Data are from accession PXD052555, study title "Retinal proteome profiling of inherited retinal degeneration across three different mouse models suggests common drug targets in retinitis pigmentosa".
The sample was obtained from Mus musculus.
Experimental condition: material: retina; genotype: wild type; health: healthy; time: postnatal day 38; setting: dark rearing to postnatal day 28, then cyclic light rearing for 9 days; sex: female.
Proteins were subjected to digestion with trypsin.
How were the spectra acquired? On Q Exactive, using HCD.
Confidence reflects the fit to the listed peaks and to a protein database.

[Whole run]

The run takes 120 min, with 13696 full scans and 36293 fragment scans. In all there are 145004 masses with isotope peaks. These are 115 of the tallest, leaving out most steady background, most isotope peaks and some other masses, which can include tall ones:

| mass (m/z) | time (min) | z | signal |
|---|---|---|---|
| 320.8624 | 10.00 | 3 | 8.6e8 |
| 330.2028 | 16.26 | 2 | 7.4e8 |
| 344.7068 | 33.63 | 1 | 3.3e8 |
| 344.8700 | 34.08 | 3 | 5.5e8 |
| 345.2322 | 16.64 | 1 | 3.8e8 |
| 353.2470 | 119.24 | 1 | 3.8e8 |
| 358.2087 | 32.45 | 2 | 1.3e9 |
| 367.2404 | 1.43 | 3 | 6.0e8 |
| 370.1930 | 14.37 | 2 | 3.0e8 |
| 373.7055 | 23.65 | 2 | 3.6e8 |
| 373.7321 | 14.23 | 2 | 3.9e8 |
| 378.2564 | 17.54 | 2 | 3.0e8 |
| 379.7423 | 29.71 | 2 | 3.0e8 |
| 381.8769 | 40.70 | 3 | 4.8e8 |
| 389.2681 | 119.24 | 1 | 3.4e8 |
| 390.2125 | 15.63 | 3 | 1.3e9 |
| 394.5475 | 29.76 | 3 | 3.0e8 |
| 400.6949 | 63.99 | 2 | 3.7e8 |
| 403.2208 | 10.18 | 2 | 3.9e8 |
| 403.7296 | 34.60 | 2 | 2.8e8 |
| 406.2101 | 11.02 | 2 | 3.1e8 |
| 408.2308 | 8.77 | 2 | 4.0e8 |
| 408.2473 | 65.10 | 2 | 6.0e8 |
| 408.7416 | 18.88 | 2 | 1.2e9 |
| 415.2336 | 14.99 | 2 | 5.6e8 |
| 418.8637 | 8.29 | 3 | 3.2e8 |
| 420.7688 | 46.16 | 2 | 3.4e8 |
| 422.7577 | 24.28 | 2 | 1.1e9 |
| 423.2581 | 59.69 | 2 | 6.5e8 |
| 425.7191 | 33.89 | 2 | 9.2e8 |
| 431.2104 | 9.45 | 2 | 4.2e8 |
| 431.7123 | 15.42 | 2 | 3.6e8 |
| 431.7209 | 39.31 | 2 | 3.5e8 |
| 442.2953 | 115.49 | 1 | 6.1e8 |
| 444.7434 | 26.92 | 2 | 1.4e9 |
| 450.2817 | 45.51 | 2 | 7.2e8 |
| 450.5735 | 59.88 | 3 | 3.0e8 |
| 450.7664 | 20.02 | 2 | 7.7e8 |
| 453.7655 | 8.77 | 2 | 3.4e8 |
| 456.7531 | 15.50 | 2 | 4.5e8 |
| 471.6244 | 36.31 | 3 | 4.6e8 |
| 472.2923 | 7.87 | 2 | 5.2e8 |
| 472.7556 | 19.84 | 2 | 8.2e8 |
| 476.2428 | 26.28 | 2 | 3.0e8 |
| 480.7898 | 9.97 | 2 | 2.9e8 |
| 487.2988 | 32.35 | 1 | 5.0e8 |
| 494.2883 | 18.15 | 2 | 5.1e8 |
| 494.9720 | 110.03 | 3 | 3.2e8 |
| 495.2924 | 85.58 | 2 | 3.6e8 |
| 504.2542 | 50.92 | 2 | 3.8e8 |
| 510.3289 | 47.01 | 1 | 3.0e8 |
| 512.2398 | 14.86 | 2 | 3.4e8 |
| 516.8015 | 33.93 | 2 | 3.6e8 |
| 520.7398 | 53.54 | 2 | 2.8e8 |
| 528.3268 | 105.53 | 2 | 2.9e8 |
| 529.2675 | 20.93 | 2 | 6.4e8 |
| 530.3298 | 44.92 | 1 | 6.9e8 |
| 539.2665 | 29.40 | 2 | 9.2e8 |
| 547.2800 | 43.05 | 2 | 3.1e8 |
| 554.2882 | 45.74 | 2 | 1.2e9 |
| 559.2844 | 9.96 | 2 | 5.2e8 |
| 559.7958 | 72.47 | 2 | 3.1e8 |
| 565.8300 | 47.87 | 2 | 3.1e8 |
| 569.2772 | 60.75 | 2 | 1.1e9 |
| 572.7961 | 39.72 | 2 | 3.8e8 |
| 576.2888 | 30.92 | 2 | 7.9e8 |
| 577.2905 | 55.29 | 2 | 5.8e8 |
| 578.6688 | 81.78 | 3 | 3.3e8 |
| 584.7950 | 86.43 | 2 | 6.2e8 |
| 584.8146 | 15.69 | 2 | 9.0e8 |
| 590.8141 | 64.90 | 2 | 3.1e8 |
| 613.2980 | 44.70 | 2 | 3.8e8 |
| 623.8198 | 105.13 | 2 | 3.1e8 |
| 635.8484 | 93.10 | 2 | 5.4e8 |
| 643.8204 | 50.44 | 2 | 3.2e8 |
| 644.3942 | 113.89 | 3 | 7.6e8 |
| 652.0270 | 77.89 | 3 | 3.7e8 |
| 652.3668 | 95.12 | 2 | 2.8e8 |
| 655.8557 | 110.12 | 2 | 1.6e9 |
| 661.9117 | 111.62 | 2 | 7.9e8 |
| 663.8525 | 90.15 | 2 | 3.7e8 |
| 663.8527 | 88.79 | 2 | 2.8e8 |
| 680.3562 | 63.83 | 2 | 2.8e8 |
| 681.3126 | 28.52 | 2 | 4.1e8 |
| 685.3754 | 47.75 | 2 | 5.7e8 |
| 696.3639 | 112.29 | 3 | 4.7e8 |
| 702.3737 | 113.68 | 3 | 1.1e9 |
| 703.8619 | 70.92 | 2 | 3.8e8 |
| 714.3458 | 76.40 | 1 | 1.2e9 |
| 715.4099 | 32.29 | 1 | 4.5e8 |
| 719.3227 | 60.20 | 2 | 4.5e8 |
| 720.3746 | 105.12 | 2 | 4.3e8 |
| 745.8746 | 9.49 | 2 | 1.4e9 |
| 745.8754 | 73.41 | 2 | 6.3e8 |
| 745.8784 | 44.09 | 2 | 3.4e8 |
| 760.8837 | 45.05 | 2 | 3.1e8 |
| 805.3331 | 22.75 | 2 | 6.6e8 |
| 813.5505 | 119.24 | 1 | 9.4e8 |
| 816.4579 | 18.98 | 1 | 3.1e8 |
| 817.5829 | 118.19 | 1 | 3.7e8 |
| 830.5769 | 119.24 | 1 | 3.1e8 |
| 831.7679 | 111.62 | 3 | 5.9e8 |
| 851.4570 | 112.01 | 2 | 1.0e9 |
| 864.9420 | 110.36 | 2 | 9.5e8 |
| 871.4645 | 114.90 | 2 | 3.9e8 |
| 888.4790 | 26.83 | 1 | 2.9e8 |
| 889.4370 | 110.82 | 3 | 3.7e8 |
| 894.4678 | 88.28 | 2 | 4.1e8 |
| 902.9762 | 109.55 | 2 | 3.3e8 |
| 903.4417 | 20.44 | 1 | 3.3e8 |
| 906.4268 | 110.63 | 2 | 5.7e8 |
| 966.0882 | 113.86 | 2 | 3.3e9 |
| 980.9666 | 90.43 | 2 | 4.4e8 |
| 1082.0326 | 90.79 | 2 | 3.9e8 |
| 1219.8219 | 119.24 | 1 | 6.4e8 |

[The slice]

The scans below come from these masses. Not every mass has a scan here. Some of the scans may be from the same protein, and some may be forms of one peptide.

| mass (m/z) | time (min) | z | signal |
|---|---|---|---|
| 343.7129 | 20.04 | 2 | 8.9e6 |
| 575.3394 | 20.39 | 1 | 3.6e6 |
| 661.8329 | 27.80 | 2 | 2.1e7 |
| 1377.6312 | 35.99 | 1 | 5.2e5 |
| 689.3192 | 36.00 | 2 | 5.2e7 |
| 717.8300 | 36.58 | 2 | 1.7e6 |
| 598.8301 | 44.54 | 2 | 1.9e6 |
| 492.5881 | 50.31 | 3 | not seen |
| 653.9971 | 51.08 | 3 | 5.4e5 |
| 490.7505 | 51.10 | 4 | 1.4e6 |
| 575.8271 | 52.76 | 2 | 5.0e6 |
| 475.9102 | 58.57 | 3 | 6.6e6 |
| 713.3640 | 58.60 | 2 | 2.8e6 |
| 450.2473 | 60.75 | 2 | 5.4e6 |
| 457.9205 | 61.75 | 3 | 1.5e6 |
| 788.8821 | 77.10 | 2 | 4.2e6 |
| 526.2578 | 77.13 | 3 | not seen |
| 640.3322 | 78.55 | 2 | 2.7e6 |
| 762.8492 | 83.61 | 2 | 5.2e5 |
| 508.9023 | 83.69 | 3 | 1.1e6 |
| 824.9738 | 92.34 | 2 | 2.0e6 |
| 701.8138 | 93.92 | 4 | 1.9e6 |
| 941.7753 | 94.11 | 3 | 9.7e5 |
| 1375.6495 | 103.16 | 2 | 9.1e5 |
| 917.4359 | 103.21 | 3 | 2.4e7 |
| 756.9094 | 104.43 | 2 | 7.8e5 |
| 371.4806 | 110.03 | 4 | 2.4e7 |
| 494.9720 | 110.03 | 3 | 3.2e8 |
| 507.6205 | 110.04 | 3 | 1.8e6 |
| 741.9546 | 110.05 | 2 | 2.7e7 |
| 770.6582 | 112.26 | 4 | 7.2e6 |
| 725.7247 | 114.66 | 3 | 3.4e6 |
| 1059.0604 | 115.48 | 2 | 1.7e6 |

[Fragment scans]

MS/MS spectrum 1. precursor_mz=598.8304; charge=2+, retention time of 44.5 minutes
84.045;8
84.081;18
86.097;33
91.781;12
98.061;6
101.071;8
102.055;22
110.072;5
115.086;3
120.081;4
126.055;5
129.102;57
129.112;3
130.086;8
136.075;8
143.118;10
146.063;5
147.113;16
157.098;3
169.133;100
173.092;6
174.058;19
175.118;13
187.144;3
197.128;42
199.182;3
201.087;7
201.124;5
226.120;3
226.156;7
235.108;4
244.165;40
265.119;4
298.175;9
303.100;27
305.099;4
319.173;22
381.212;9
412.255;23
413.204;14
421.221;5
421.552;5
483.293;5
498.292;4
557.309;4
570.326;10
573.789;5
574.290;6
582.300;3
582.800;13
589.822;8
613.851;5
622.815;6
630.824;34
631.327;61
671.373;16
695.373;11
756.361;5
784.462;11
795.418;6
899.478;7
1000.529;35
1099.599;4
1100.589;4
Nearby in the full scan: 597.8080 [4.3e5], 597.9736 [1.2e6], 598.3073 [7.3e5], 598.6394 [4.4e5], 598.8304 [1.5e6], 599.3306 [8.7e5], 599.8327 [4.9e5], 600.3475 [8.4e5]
Fragment matches:
147.113 y1
244.165 y2
412.255 y4
483.293 y5
570.326 y6
671.373 y7
784.462 y8
899.478 y9
1000.529 y10
1099.599 y11
197.128 b2
298.175 b3
413.204 b4
129.102 y1-H2O
130.086 y1-NH3
226.156 y2-H2O
169.133 a2
589.822 p-H2O++
201.124 int. VT
84.081 imm(K-NH3)
86.097 imm(L/I)
Putative IDs:
#1 PVTDLTSAPAPK	secure, 99%
Source protein: Intersectin-1 (Itsn1, Q9Z0R4)

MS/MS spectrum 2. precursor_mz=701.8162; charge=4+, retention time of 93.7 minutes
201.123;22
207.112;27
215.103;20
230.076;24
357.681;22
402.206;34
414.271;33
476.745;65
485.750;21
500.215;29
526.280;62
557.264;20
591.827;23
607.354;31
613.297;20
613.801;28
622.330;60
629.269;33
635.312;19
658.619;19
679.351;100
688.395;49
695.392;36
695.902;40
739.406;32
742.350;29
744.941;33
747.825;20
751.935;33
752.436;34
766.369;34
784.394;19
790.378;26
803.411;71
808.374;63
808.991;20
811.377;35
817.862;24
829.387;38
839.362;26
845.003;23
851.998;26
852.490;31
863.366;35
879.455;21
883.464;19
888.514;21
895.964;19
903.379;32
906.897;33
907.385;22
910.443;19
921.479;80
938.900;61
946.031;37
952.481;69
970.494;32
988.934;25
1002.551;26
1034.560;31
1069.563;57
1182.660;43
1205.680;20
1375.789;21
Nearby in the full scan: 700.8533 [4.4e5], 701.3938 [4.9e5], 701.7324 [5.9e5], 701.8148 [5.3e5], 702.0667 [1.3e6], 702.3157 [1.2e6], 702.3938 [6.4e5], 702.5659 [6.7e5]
Fragment matches:
635.312 y5
803.411 y7
402.206 y7++
903.379 y15++
938.900 y16++
629.269 b5
742.350 b6
829.387 b7
747.825 b13++
863.366 b15++
739.406 y7-CH4SO
906.897 y16-CH4SO++
811.377 b7-H2O
910.443 b8-H2O
207.112 a2
Putative IDs:
#1 AYHEQLSVAEITNAC[Carbamidomethyl]FEPANQM[Oxidation]VK and a potassium ion in place of a proton (+37.956 Da), position not fixed by the fragments	outside chance, 35%
Source protein: Tubulin alpha-1A chain (Tuba1a, P68369) (or a close relative), if the peptide is right

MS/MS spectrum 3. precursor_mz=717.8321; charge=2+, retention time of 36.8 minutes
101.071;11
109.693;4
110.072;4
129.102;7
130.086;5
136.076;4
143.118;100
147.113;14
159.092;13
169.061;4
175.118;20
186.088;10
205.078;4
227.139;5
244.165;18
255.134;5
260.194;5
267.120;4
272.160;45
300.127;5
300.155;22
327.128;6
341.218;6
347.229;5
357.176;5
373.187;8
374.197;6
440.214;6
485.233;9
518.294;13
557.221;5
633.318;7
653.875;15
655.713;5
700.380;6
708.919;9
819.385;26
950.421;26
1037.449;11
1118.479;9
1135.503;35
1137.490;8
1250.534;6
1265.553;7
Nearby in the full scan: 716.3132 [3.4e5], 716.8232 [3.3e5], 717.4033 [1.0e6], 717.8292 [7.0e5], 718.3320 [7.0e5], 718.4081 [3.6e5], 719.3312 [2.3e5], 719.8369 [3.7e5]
Fragment matches:
147.113 y1
260.194 y2
347.229 y3
518.294 y5
633.318 y6
819.385 y8
950.421 y9
1135.503 y11
300.155 b2
357.176 b3
485.233 b4
129.102 y1-H2O
130.086 y1-NH3
1118.479 y11-NH3
143.118 a1
272.160 a2
186.088 int. GQ
101.071 imm(Q)
Putative IDs:
#1 [Carbamidomethyl]-LEGQMGEDGNSIK	uncertain, 50%
#2 LE[Carbamidomethyl]GQMGEDGNSIK	outside chance, 20%
The doubt is over which residue is modified.
Source protein: Neural cell adhesion molecule 1 (Ncam1, P13595), if the peptide is right

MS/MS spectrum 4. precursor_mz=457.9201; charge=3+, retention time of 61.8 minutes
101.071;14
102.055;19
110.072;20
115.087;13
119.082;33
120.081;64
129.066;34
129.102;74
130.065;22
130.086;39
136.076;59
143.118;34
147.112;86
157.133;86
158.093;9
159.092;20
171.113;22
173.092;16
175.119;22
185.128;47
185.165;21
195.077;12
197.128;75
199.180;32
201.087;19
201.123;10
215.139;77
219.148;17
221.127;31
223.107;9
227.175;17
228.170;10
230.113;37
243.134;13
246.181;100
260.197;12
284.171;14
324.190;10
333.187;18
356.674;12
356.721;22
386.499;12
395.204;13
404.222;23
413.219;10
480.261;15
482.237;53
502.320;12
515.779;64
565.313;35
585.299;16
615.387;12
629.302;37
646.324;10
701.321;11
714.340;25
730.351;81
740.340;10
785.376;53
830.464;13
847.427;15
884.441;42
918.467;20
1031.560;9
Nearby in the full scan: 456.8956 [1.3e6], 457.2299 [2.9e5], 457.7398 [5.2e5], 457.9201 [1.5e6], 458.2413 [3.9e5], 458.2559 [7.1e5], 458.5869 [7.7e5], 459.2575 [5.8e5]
Fragment matches:
147.112 y1
246.181 y2
830.464 y7
480.261 y8++
515.779 y9++
565.313 y10++
243.134 b2
129.102 y1-H2O
130.086 y1-NH3
228.170 y2-H2O
324.190 b3-H2O
102.055 a1
215.139 a2
Putative IDs:
#1 EIVAEAERLDVK	secure, 99%
Source protein: Eukaryotic translation initiation factor 5 (Eif5, P59325)

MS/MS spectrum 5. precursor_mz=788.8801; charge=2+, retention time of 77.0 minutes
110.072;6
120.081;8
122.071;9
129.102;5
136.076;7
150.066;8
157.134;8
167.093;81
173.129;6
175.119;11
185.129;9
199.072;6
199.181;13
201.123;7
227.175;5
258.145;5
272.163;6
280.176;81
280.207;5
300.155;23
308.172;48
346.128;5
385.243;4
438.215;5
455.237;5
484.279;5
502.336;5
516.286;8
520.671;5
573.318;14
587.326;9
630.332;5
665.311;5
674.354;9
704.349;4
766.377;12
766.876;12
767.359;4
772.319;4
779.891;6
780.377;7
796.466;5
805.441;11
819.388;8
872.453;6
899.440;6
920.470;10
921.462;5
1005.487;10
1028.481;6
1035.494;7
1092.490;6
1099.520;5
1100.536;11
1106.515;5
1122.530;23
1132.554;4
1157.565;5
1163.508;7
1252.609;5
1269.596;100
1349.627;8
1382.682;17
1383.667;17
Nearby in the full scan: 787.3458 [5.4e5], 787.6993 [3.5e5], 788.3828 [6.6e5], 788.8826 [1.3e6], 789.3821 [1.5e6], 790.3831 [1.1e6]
Fragment matches:
175.119 y1
502.336 y4
805.441 y7
920.470 y8
1035.494 y9
1122.530 y10
1269.596 y11
1382.682 y12
308.172 b2
455.237 b3
772.319 b6
167.093 a1
280.176 a2
780.377 p-NH3++
110.072 imm(H)
120.081 imm(F)
Putative IDs:
#1 H[Carbamidomethyl]IFSDDSSELTIR	uncertain, 50%
#2 [Carbamidomethyl]-HIFSDDSSELTIR	uncertain, 40%
The doubt is over which residue is modified.
Source protein: Neural cell adhesion molecule 1 (Ncam1, P13595)

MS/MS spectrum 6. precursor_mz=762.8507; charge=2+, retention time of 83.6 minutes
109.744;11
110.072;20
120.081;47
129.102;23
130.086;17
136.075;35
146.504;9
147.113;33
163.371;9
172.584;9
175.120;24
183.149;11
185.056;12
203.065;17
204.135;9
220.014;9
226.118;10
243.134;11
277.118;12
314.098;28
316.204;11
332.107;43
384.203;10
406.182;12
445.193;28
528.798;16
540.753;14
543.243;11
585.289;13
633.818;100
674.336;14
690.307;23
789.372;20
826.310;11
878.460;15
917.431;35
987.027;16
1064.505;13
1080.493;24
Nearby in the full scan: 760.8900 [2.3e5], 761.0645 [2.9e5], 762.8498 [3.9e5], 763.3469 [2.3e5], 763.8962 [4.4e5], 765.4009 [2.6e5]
Fragment matches:
175.120 y1
406.182 y3
543.243 y4
690.307 y5
789.372 y6
917.431 y7
1080.493 y8
540.753 y8++
203.065 b2
332.107 b3
445.193 b4
185.056 b2-H2O
314.098 b3-H2O
243.134 int. EL
384.203 int. VFH
110.072 imm(H)
120.081 imm(F)
136.075 imm(Y)
Putative IDs:
#1 DSELYQVFHAC[Carbamidomethyl]R	secure, 99%
Source protein: Dihydropyrimidinase-related protein 5 (Dpysl5, Q9EQF6)

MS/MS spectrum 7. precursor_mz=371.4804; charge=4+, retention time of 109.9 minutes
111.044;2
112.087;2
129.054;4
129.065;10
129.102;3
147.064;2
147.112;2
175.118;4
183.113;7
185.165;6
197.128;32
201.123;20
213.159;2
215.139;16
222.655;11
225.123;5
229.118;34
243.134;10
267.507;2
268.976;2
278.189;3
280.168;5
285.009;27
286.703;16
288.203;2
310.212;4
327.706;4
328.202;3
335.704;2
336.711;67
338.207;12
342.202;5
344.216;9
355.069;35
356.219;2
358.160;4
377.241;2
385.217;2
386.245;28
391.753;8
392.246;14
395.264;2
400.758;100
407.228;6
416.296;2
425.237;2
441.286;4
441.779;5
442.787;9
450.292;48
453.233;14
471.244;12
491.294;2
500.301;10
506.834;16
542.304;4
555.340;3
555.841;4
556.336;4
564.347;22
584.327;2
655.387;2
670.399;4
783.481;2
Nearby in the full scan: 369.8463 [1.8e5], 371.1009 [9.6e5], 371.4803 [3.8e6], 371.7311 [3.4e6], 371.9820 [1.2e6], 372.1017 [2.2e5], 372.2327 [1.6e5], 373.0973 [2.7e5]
Fragment matches:
147.112 y1
416.296 y3
286.703 y4++
344.216 y5++
400.758 y6++
267.507 y6+++
450.292 y7++
506.834 y8++
564.347 y9++
243.134 b2
356.219 b3
471.244 b4
584.327 b5
129.102 y1-H2O
278.189 y4-NH3++
670.399 y5-NH3
335.704 y5-NH3++
783.481 y6-NH3
391.753 y6-H2O++
392.246 y6-NH3++
441.286 y7-H2O++
441.779 y7-NH3++
555.340 y9-H2O++
225.123 b2-H2O
338.207 b3-H2O
453.233 b4-H2O
215.139 a2
556.336 a5
185.165 int. LV-CO
201.123 int. ID-CO
213.159 int. LV
229.118 int. ID
342.202 int. IID
385.217 int. LDR
112.087 imm(R-NH3)
555.841 y9-H2O++ 13C
Putative IDs:
#1 EIIDLVLDRIRK	secure, 99%
Source protein: Tubulin alpha-1A chain (Tuba1a, P68369) (or a close relative)

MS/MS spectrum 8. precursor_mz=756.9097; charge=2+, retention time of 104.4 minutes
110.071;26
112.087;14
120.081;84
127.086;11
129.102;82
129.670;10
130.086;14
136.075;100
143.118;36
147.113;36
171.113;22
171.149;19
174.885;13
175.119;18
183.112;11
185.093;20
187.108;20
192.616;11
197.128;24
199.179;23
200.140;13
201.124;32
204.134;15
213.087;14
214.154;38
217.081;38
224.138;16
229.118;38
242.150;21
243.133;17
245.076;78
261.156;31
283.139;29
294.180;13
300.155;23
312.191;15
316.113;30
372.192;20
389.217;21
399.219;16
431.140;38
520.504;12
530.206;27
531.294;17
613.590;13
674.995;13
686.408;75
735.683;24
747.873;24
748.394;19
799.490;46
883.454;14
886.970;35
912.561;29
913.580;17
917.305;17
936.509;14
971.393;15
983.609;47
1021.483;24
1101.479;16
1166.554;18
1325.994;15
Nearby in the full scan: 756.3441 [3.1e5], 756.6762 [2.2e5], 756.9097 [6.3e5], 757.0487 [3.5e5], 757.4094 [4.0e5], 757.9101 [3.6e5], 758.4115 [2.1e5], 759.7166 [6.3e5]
Fragment matches:
147.113 y1
686.408 y6
799.490 y7
983.609 y9
245.076 b2
316.113 b3
431.140 b4
530.206 b5
129.102 y1-H2O
130.086 y1-NH3
217.081 a2
748.394 p-NH3++
294.180 int. LPT-H2O
312.191 int. LPT
399.219 int. DVAL
Putative IDs:
#1 DEADVALLPTIVEK	secure, 99%
Source protein: PAX3- and PAX7-binding protein 1 (Paxbp1, P58501)

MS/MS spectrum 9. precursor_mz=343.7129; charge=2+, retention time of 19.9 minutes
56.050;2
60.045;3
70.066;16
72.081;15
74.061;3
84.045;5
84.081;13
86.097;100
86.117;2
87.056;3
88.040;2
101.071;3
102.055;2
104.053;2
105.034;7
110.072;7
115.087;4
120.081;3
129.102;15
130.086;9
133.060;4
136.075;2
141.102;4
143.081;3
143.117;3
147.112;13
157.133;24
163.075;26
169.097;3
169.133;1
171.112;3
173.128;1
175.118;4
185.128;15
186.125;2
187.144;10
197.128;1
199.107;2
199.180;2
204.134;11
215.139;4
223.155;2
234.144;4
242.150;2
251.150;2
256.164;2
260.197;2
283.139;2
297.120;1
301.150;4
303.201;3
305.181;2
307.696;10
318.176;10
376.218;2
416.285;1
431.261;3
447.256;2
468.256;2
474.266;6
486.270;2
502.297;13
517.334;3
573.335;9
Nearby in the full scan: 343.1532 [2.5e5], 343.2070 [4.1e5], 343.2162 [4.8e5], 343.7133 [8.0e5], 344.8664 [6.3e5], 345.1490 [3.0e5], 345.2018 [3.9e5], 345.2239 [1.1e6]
Fragment matches:
147.112 y1
204.134 y2
318.176 y3
431.261 y4
502.297 y5
573.335 y6
185.128 b2
256.164 b3
129.102 y1-H2O
130.086 y1-NH3
186.125 y2-H2O
301.150 y3-NH3
157.133 a2
115.087 int. AA-CO
143.081 int. AA
84.081 imm(K-NH3)
86.097 imm(L/I)
87.056 imm(N)
Putative IDs:
#1 LAALNGK	secure, 99%
Source protein: Neural cell adhesion molecule 1 (Ncam1, P13595)

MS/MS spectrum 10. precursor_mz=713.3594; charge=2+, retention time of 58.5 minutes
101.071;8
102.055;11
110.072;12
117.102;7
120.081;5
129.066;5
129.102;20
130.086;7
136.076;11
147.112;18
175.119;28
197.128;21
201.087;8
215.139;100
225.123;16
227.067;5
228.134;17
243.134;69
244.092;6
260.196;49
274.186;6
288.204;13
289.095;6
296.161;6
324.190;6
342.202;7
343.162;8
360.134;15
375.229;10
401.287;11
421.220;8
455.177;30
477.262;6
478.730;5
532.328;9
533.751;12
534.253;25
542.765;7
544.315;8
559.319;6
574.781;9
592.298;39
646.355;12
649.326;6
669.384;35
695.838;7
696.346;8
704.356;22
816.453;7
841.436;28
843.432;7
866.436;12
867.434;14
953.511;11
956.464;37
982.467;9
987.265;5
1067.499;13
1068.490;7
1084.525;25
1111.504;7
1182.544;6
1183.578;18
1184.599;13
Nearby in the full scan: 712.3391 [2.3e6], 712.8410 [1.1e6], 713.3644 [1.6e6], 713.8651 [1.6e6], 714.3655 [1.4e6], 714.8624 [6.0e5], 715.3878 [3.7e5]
Fragment matches:
175.119 y1
288.204 y2
401.287 y3
532.328 y4
669.384 y5
841.436 y7
421.220 y7++
956.464 y8
478.730 y8++
1084.525 y9
542.765 y9++
1183.578 y10
592.298 y10++
243.134 b2
342.202 b3
1067.499 y9-NH3
533.751 y9-H2O++
534.253 y9-NH3++
225.123 b2-H2O
324.190 b3-H2O
102.055 a1
215.139 a2
704.356 p-H2O++
228.134 int. VQ
244.092 int. QD
343.162 int. VQD
101.071 imm(Q)
110.072 imm(H)
Putative IDs:
#1 EIVQDGDHMIIR	secure, 99%
Source protein: Retinol-binding protein 1 (Rbp1, Q00915)

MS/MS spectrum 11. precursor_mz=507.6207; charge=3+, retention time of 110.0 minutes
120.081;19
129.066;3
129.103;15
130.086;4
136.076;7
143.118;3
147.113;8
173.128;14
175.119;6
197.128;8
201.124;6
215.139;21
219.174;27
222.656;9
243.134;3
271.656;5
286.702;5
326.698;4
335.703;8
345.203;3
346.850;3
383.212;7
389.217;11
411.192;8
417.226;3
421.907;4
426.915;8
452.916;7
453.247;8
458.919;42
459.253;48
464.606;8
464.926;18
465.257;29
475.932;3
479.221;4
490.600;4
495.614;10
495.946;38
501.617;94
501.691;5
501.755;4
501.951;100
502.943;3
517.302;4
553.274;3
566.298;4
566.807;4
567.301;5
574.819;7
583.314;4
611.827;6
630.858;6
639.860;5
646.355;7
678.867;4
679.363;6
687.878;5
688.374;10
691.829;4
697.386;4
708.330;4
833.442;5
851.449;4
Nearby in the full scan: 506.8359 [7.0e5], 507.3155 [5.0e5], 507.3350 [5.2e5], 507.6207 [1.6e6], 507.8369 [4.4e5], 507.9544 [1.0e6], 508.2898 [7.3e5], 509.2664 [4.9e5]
Fragment matches: no ion series assigned
Putative IDs: unassigned

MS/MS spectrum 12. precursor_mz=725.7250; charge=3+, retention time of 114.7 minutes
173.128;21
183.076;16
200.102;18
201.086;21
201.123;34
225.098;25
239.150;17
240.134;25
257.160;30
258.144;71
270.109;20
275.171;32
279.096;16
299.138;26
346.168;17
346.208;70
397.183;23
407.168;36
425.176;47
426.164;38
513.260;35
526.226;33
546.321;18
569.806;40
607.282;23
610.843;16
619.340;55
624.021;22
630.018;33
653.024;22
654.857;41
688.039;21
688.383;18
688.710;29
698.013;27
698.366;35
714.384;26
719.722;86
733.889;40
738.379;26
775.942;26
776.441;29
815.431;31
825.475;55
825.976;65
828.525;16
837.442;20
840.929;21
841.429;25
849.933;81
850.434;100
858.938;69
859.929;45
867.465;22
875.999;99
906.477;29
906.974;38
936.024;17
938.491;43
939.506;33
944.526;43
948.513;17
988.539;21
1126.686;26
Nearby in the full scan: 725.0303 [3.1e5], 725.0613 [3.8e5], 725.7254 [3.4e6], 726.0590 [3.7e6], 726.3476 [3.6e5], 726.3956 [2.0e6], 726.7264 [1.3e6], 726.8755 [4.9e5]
Fragment matches:
275.171 y2
346.208 y3
546.321 y5
867.465 y8
938.491 y9
775.942 y14++
825.475 y15++
875.999 y16++
944.526 y17++
630.018 y17+++
688.039 y19+++
201.086 b2
425.176 b4
526.226 b5
738.379 b7
513.260 b9++
569.806 b10++
619.340 b11++
654.857 b12++
698.366 b13++
733.889 b14++
815.431 b15++
858.938 b16++
257.160 y2-H2O
258.144 y2-NH3
850.434 y8-NH3
936.024 y17-NH3++
183.076 b2-H2O
270.109 b3-H2O
407.168 b4-H2O
607.282 b6-H2O
849.933 b16-H2O++
906.477 b17-H2O++
906.974 b17-NH3++
397.183 a4
719.722 p-H2O+++
173.128 int. TV-CO
200.102 int. AQ
201.123 int. TV
225.098 int. SH
776.441 y14++ 13C
825.976 y15++ 13C
Putative IDs:
#1 [Acetyl]-ASSHTVLMRLVASAYSIAQK	secure, 99%
Source protein: 3'(2'),5'-bisphosphate nucleotidase 1 (Bpnt1, Q9Z0S1)

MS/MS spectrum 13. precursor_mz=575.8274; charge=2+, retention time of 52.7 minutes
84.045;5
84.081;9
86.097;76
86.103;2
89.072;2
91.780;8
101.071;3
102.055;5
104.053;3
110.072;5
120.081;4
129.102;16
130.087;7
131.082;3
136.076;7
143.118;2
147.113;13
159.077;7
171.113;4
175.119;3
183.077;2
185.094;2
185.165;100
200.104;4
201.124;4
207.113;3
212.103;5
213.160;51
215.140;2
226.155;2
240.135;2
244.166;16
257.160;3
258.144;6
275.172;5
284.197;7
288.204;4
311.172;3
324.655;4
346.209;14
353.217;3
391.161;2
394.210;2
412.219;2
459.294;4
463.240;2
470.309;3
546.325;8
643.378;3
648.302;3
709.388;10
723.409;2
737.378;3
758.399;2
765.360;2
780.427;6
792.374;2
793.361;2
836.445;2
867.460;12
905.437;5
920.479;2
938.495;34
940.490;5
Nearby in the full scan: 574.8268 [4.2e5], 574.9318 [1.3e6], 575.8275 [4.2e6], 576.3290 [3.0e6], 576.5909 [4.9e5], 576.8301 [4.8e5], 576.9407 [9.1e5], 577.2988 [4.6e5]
Relative to scan 12, the neutral mass is about 1024.51 Da lighter. Recurring here: scan 12's y2, y3, y5, y8 and y9.
Fragment matches:
147.113 y1
275.172 y2
346.209 y3
459.294 y4
546.325 y5
709.388 y6
780.427 y7
867.460 y8
938.495 y9
213.160 b2
284.197 b3
129.102 y1-H2O
130.087 y1-NH3
257.160 y2-H2O
258.144 y2-NH3
920.479 y9-H2O
353.217 b4-H2O
185.165 a2
131.082 int. AS-CO
143.118 int. VA-CO
159.077 int. AS
171.113 int. VA
200.104 int. AQ
201.124 int. SI
84.045 imm(Q-NH3)
84.081 imm(K-NH3)
86.097 imm(L/I)
101.071 imm(Q)
136.076 imm(Y)
Putative IDs:
#1 LVASAYSIAQK	secure, 99%
Source protein: 3'(2'),5'-bisphosphate nucleotidase 1 (Bpnt1, Q9Z0S1)

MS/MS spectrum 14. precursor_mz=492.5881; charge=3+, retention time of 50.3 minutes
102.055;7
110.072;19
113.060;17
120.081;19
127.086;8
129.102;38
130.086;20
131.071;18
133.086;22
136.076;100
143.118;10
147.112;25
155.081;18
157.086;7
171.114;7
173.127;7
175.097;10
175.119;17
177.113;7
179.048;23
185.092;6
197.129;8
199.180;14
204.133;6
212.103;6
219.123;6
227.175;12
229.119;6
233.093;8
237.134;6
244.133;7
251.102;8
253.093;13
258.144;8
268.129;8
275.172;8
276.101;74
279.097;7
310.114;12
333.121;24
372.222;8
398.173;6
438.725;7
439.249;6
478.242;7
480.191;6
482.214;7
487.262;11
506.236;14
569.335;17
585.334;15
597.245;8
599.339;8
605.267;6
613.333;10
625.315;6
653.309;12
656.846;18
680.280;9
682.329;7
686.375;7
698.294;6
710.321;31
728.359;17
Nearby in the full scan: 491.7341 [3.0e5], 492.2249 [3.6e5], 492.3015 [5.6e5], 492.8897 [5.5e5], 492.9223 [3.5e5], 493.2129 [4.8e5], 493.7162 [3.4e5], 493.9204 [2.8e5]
Fragment matches:
147.112 y1
275.172 y2
585.334 y5
656.846 y11++
279.097 b2
129.102 y1-H2O
130.086 y1-NH3
258.144 y2-NH3
251.102 a2
102.055 imm(E)
136.076 imm(Y)
Putative IDs:
#1 YDEVRLDPNVQK	probable, 90%
Source protein: Parafibromin (Cdc73, Q8JZM7)

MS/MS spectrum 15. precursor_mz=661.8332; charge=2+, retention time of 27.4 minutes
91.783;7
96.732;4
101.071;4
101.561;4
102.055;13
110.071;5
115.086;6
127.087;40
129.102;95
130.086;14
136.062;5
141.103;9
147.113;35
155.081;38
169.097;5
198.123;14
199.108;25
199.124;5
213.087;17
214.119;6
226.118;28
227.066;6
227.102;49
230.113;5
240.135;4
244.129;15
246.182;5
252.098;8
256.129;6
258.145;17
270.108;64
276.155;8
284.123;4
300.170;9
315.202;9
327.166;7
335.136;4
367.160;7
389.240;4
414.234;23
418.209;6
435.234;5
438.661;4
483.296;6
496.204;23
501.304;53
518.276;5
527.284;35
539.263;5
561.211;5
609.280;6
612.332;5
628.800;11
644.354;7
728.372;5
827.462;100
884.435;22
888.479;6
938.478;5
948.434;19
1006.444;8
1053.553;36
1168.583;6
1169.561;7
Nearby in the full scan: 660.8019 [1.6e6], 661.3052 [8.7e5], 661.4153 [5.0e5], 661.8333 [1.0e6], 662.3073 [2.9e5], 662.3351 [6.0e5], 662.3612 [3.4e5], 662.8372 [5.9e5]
Fragment matches:
147.113 y1
246.182 y2
501.304 y5
827.462 y8
414.234 y8++
1053.553 y10
527.284 y10++
1168.583 y11
155.081 b2
270.108 b3
367.160 b4
496.204 b5
129.102 y1-H2O
130.086 y1-NH3
483.296 y5-H2O
612.332 y6-NH3
518.276 y10-H2O++
252.098 b3-H2O
127.087 a2
198.123 int. QP-CO
199.108 int. PT
213.087 int. PD
226.118 int. QP
227.102 int. PE
230.113 int. TQ
240.135 int. GTV-H2O
256.129 int. PGT
258.145 int. GTV
327.166 int. PTQ
101.071 imm(Q)
102.055 imm(E)
Putative IDs:
#1 GPDPEPTQPGTVK	secure, 99%
Source protein: Neural cell adhesion molecule 1 (Ncam1, P13595)

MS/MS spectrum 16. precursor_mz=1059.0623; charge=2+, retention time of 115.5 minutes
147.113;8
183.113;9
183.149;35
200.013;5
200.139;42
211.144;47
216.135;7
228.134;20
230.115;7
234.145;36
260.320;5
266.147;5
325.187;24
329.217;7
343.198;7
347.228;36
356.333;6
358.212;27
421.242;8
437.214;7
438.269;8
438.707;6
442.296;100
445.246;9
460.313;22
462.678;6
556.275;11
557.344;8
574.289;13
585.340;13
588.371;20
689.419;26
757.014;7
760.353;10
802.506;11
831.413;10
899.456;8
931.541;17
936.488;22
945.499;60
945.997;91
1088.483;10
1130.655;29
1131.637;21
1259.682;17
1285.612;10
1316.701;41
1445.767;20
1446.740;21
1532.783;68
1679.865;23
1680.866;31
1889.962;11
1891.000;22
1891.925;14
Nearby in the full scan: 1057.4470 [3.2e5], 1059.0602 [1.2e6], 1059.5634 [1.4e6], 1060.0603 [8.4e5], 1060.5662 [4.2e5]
Fragment matches:
147.113 y1
234.145 y2
347.228 y3
460.313 y4
588.371 y5
689.419 y6
802.506 y7
931.541 y8
1130.655 y10
1259.682 y11
1316.701 y12
1445.767 y13
1532.783 y14
1679.865 y15
1889.962 y17
945.499 y17++
228.134 b2
325.187 b3
438.269 b4
585.340 b5
216.135 y2-H2O
329.217 y3-H2O
442.296 y4-H2O
831.413 y15-H2O++
936.488 y17-H2O++
421.242 b4-NH3
200.139 a2
557.344 a5
183.149 int. LP-CO
211.144 int. LP
230.115 int. TQ
343.198 int. LTQ
358.212 int. PLF
445.246 int. PLFS
574.289 int. PLFSE
945.997 y17++ 13C
1680.866 y15 13C
Putative IDs:
#1 NLPLFSEGEAQELTQILSK	secure, 99%
Source protein: Synaptosomal-associated protein 47 (Snap47, Q8R570)

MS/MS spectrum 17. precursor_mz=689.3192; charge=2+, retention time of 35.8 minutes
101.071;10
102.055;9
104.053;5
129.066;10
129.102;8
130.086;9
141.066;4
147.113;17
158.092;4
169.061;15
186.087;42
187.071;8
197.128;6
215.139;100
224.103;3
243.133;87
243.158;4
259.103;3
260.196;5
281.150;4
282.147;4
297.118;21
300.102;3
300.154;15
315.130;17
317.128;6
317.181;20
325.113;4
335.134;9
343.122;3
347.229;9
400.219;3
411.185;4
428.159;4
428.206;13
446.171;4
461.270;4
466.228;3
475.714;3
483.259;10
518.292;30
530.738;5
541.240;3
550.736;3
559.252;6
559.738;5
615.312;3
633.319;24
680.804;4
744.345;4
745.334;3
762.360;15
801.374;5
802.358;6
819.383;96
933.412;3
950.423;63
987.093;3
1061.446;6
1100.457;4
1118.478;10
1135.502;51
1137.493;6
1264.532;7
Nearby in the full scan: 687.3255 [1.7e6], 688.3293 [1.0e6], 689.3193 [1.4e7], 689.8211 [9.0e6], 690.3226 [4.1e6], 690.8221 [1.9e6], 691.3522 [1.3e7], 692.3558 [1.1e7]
Fragment matches:
147.113 y1
260.196 y2
347.229 y3
461.270 y4
518.292 y5
633.319 y6
762.360 y7
819.383 y8
950.423 y9
475.714 y9++
1135.502 y11
243.133 b2
300.154 b3
559.252 b5
129.102 y1-H2O
130.086 y1-NH3
615.312 y6-H2O
744.345 y7-H2O
745.334 y7-NH3
801.374 y8-H2O
802.358 y8-NH3
1061.446 y10-NH3
530.738 y10-H2O++
1118.478 y11-NH3
559.738 y11-NH3++
282.147 b3-H2O
411.185 b4-NH3
541.240 b5-H2O
215.139 a2
680.804 p-NH3++
158.092 int. GQ-CO
169.061 int. EG-H2O
186.087 int. GQ
187.071 int. EG
259.103 int. GNS
297.118 int. EGQ-H2O
315.130 int. EGQ
317.128 int. GQM
446.171 int. EGQM
101.071 imm(Q)
102.055 imm(E)
104.053 imm(M)
Putative IDs:
#1 LEGQMGEDGNSIK	secure, 99%
Source protein: Neural cell adhesion molecule 1 (Ncam1, P13595)

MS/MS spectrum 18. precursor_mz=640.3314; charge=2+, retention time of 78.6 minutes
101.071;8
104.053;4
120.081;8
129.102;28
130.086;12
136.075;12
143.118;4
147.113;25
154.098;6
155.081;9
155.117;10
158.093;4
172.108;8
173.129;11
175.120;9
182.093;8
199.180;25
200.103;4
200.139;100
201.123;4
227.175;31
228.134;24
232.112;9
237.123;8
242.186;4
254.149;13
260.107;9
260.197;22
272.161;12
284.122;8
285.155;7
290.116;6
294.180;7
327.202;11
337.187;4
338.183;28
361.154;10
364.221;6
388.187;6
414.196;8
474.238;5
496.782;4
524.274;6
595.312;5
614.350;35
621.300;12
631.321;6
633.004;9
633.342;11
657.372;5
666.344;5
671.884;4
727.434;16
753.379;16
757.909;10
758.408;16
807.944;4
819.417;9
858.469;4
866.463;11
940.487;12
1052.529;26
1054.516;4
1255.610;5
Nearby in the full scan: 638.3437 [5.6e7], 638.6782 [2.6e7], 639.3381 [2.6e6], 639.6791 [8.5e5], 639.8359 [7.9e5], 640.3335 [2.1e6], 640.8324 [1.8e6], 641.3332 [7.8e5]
Fragment matches:
147.113 y1
294.180 y2
524.274 y4
595.312 y5
666.344 y6
753.379 y7
866.463 y8
1052.529 y10
228.134 b2
285.155 b3
414.196 b4
129.102 y1-H2O
130.086 y1-NH3
200.139 a2
631.321 p-H2O++
254.149 int. ISA-H2O
272.161 int. ISA
120.081 imm(F)
Putative IDs:
#1 [Carbamidomethyl]-GLGEISAATEFK	favoured, 70%
Source protein: Neural cell adhesion molecule 1 (Ncam1, P13595), if the peptide is right

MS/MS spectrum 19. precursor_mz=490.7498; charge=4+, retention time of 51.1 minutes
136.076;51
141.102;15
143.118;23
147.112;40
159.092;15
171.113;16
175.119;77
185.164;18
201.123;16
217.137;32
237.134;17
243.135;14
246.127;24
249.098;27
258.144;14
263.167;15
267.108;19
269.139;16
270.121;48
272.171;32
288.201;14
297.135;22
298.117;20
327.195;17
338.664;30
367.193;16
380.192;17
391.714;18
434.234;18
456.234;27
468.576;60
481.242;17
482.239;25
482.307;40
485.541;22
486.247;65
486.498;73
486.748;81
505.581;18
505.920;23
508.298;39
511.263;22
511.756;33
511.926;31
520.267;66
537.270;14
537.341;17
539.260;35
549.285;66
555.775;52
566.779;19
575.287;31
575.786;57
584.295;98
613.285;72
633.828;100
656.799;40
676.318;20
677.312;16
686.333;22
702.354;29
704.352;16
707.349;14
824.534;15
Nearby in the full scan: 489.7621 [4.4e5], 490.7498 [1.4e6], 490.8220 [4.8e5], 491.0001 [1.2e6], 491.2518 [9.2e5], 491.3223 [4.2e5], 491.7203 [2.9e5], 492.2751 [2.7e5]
Fragment matches:
175.119 y1
272.171 y2
263.167 y4++
327.195 y5++
391.714 y6++
456.234 y7++
520.267 y8++
584.295 y9++
633.828 y10++
702.354 y11++
468.576 y11+++
549.285 y13+++
508.298 y4-NH3
511.263 y8-H2O++
511.756 y8-NH3++
575.287 y9-H2O++
575.786 y9-NH3++
297.135 b2-H2O
298.117 b2-NH3
539.260 b4-H2O
676.318 b5-H2O
677.312 b5-NH3
338.664 b5-H2O++
486.247 p-H2O++++
486.498 p-NH3++++
237.134 int. HV
243.135 int. LE
249.098 int. EH-H2O
267.108 int. EH
380.192 int. LEH
159.092 imm(W)
486.748 p-NH3++++ 13C
Putative IDs:
#1 QWLEHVQQEEQPRPR	secure, 99%
Source protein: Intersectin-1 (Itsn1, Q9Z0R4)

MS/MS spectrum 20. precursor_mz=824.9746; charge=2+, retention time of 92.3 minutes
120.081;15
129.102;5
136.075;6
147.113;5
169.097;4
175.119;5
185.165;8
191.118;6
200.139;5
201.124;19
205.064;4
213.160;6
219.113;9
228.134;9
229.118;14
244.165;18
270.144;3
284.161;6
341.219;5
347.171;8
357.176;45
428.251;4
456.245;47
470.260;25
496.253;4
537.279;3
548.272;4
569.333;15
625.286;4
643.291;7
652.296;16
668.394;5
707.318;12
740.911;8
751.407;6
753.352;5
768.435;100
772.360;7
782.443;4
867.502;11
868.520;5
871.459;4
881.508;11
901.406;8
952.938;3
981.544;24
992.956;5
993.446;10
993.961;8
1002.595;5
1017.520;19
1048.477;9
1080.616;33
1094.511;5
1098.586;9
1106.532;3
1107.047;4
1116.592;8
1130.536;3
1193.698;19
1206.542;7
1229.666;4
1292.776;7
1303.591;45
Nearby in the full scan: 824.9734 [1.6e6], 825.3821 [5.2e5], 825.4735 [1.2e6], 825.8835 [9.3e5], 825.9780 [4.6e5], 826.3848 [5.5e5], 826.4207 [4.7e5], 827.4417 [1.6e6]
Fragment matches:
175.119 y1
768.435 y7
867.502 y8
981.544 y9
1080.616 y10
1193.698 y11
1292.776 y12
229.118 b2
357.176 b3
456.245 b4
569.333 b5
668.394 b6
782.443 b7
881.508 b8
751.407 y7-NH3
201.124 a2
428.251 a4
185.165 int. VI-CO
200.139 int. QV-CO
213.160 int. VI
228.134 int. QV
341.219 int. IQV
Putative IDs:
#1 DIQVIVNVPPTVQAR	secure, 99%
Source protein: Neural cell adhesion molecule 1 (Ncam1, P13595)
Apparently also in the isolation window: FAQPGTFEFEYASR [z=2] - b2 219.113, b3 347.171, y4 496.253, y6 772.360, y7 901.406, y8 1048.477, y10 1206.542, y11 1303.591

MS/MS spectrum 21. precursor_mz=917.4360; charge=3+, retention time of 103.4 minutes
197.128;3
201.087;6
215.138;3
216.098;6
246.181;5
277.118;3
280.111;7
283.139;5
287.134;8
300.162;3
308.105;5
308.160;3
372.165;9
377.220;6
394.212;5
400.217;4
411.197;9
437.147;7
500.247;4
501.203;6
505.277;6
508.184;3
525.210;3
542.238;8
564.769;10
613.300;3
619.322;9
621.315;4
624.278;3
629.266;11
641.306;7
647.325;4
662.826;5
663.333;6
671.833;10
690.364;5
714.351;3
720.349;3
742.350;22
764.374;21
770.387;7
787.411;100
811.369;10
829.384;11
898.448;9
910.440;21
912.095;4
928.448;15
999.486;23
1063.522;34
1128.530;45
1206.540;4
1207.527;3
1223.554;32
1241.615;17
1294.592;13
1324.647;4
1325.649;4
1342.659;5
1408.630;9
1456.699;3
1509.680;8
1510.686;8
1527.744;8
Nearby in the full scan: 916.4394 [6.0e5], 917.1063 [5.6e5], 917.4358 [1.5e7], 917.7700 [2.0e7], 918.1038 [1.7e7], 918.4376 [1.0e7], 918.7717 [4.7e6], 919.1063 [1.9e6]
Fragment matches:
246.181 y2
377.220 y3
505.277 y4
619.322 y5
690.364 y6
787.411 y7
394.212 y7++
1063.522 y9
1223.554 y10
1294.592 y11
1408.630 y12
1509.680 y13
372.165 b3
501.203 b4
629.266 b5
742.350 b6
829.384 b7
928.448 b8
999.486 b9
500.247 b9++
1128.530 b10
564.769 b10++
1241.615 b11
621.315 b11++
1342.659 b12
671.833 b12++
1456.699 b13
1527.744 b14
764.374 b14++
770.387 y7-NH3
898.448 y8-H2O
811.369 b7-H2O
910.440 b8-H2O
1324.647 b12-H2O
662.826 b12-H2O++
720.349 b13-NH3++
714.351 a6
197.128 int. IT-H2O
201.087 int. AE
215.138 int. IT
216.098 int. TN
277.118 int. FE
280.111 int. C[Carbamidomethyl]F-CO
283.139 int. PAN
287.134 int. TNA
308.105 int. C[Carbamidomethyl]F
400.217 int. ITNA
411.197 int. PANQ
437.147 int. C[Carbamidomethyl]FE
508.184 int. AC[Carbamidomethyl]FE
542.238 int. PANQM
641.306 int. PANQMV
663.333 b12-H2O++ 13C
1325.649 b12-H2O 13C
1510.686 y13 13C
Putative IDs:
#1 AYHEQLSVAEITNAC[Carbamidomethyl]FEPANQMVK	secure, 99%
Source protein: Tubulin alpha-1A chain (Tuba1a, P68369) (or a close relative)

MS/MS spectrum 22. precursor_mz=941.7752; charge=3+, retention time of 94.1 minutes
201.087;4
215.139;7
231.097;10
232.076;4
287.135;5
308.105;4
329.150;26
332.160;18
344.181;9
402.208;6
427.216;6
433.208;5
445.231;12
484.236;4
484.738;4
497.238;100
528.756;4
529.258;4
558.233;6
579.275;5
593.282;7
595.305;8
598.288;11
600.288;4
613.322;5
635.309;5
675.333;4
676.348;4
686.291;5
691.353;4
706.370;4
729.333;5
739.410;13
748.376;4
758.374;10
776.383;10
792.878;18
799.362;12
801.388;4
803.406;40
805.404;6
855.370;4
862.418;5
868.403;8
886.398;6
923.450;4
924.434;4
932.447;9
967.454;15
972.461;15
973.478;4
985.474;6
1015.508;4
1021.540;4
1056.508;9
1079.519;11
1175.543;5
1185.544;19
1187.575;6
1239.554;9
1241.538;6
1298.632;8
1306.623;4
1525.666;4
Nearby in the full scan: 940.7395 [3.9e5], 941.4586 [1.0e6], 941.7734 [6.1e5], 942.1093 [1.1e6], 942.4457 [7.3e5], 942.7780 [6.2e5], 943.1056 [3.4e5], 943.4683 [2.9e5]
Fragment matches:
635.309 y5
803.406 y7
402.208 y7++
932.447 y8
1079.519 y9
1239.554 y10
1525.666 y13
558.233 b4
686.291 b5
799.362 b6
886.398 b7
985.474 b8
1056.508 b9
528.756 b9++
1185.544 b10
593.282 b10++
1298.632 b11
792.878 b14++
739.410 y7-CH4SO
1175.543 y10-CH4SO
868.403 b7-H2O
967.454 b8-H2O
484.236 b8-H2O++
691.353 b12-H2O++
748.376 b13-H2O++
287.135 int. TNA
344.181 int. EIT
484.738 b8-H2O++ 13C
529.258 b9++ 13C
Putative IDs:
#1 AYH[Carbamidomethyl]EQLSVAEITNAC[Carbamidomethyl]FEPANQM[Oxidation]VK	uncertain, 40%
#2 [Carbamidomethyl]-AYHEQLSVAEITNAC[Carbamidomethyl]FEPANQM[Oxidation]VK	outside chance, 25%
#3 AYHE[Carbamidomethyl]QLSVAEITNAC[Carbamidomethyl]FEPANQM[Oxidation]VK	outside chance, 5%
The doubt is over which residue is modified.
Source protein: Tubulin alpha-1A chain (Tuba1a, P68369) (or a close relative), if the peptide is right

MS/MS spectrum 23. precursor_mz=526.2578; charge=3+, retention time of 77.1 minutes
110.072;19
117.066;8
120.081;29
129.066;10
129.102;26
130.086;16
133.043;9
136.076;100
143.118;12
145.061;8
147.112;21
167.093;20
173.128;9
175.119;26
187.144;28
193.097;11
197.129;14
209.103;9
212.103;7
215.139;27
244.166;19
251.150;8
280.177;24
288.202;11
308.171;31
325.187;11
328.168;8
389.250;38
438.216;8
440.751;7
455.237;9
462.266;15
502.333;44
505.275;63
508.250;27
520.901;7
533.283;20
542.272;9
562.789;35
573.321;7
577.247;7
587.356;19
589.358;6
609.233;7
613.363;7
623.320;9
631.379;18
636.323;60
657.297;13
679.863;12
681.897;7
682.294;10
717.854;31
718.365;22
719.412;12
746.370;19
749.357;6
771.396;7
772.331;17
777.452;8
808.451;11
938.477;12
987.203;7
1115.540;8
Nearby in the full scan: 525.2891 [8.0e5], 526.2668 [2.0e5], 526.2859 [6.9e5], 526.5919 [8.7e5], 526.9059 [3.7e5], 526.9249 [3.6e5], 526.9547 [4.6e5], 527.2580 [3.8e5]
Fragment matches:
175.119 y1
288.202 y2
389.250 y3
502.333 y4
631.379 y5
308.171 b2
455.237 b3
542.272 b4
657.297 b5
772.331 b6
613.363 y5-H2O
167.093 a1
280.177 a2
110.072 imm(H)
120.081 imm(F)
Putative IDs:
#1 [Carbamidomethyl]-HIFSDDSSELTIR	uncertain, 40%
#2 H[Carbamidomethyl]IFSDDSSELTIR	outside chance, 30%
The doubt is over which residue is modified.
Source protein: Neural cell adhesion molecule 1 (Ncam1, P13595), if the peptide is right

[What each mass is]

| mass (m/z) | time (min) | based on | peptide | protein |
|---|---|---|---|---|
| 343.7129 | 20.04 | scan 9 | LAALNGK | Ncam1 |
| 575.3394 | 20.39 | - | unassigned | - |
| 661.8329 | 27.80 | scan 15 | GPDPEPTQPGTVK | Ncam1 |
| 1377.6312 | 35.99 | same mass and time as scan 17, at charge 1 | LEGQMGEDGNSIK | Ncam1 |
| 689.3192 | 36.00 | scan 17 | LEGQMGEDGNSIK | Ncam1 |
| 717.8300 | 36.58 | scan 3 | [Carbamidomethyl]-LEGQMGEDGNSIK (uncertain) | Ncam1, if the peptide is right |
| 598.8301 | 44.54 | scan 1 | PVTDLTSAPAPK | Itsn1 |
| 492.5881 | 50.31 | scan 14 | YDEVRLDPNVQK | Cdc73 |
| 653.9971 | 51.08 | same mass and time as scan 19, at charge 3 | QWLEHVQQEEQPRPR | Itsn1 |
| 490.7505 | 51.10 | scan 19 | QWLEHVQQEEQPRPR | Itsn1 |
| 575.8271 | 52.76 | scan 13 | LVASAYSIAQK | Bpnt1 |
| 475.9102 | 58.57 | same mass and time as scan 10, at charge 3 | EIVQDGDHMIIR | Rbp1 |
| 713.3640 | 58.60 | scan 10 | EIVQDGDHMIIR | Rbp1 |
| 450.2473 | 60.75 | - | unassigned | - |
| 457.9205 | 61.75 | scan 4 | EIVAEAERLDVK | Eif5 |
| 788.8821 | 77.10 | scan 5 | H[Carbamidomethyl]IFSDDSSELTIR (site uncertain) | Ncam1 |
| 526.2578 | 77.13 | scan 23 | [Carbamidomethyl]-HIFSDDSSELTIR (only a guess) | Ncam1, if the peptide is right |
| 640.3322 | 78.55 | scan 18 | [Carbamidomethyl]-GLGEISAATEFK (uncertain) | Ncam1, if the peptide is right |
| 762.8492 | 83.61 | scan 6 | DSELYQVFHAC[Carbamidomethyl]R | Dpysl5 |
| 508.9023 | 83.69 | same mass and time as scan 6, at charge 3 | DSELYQVFHAC[Carbamidomethyl]R | Dpysl5 |
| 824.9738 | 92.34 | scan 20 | DIQVIVNVPPTVQAR | Ncam1 |
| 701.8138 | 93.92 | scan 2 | AYHEQLSVAEITNAC[Carbamidomethyl]FEPANQM[Oxidation]VK, carrying a potassium ion in place of a proton (+37.956 Da) at an undetermined site (only a guess) | Tuba1a (or a close relative), if the peptide is right |
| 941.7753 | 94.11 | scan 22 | AYH[Carbamidomethyl]EQLSVAEITNAC[Carbamidomethyl]FEPANQM[Oxidation]VK (only a guess) | Tuba1a (or a close relative), if the peptide is right |
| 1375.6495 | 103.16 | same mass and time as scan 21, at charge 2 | AYHEQLSVAEITNAC[Carbamidomethyl]FEPANQMVK | Tuba1a (or a close relative) |
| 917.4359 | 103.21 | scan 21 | AYHEQLSVAEITNAC[Carbamidomethyl]FEPANQMVK | Tuba1a (or a close relative) |
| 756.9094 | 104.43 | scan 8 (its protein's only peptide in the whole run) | DEADVALLPTIVEK | Paxbp1 (rests on one peptide) |
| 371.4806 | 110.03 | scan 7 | EIIDLVLDRIRK | Tuba1a (or a close relative) |
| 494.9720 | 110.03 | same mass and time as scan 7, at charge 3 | EIIDLVLDRIRK | Tuba1a (or a close relative) |
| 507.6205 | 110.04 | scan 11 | unassigned | - |
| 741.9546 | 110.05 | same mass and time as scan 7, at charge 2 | EIIDLVLDRIRK | Tuba1a (or a close relative) |
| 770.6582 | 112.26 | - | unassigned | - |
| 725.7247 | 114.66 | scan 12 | [Acetyl]-ASSHTVLMRLVASAYSIAQK | Bpnt1 |
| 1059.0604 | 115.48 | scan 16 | NLPLFSEGEAQELTQILSK | Snap47 |

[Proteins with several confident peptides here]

- Scans 1 and 19: 2 peptides of Intersectin-1 (Itsn1, Q9Z0R4). These scans cover residues 658-672 and 808-819 of its 1714 residues.
- Scans 5, 9, 15, 17 and 20: 5 peptides of Neural cell adhesion molecule 1 (Ncam1, P13595). These scans cover residues 203-217, 264-276, 577-583, 607-619 and 982-994 of its 1115 residues. Scans 3, 18 and 23 may belong here too.
- Scans 7 and 21: 2 peptides of Tubulin alpha-1A chain (Tuba1a, P68369). These scans cover residues 113-124 and 281-304 of its 451 residues. Each could also come from a close relative. Scans 2 and 22 may belong here too.
- Scans 12 and 13: 2 peptides of 3'(2'),5'-bisphosphate nucleotidase 1 (Bpnt1, Q9Z0S1). These scans cover residues 2-21 of its 308 residues.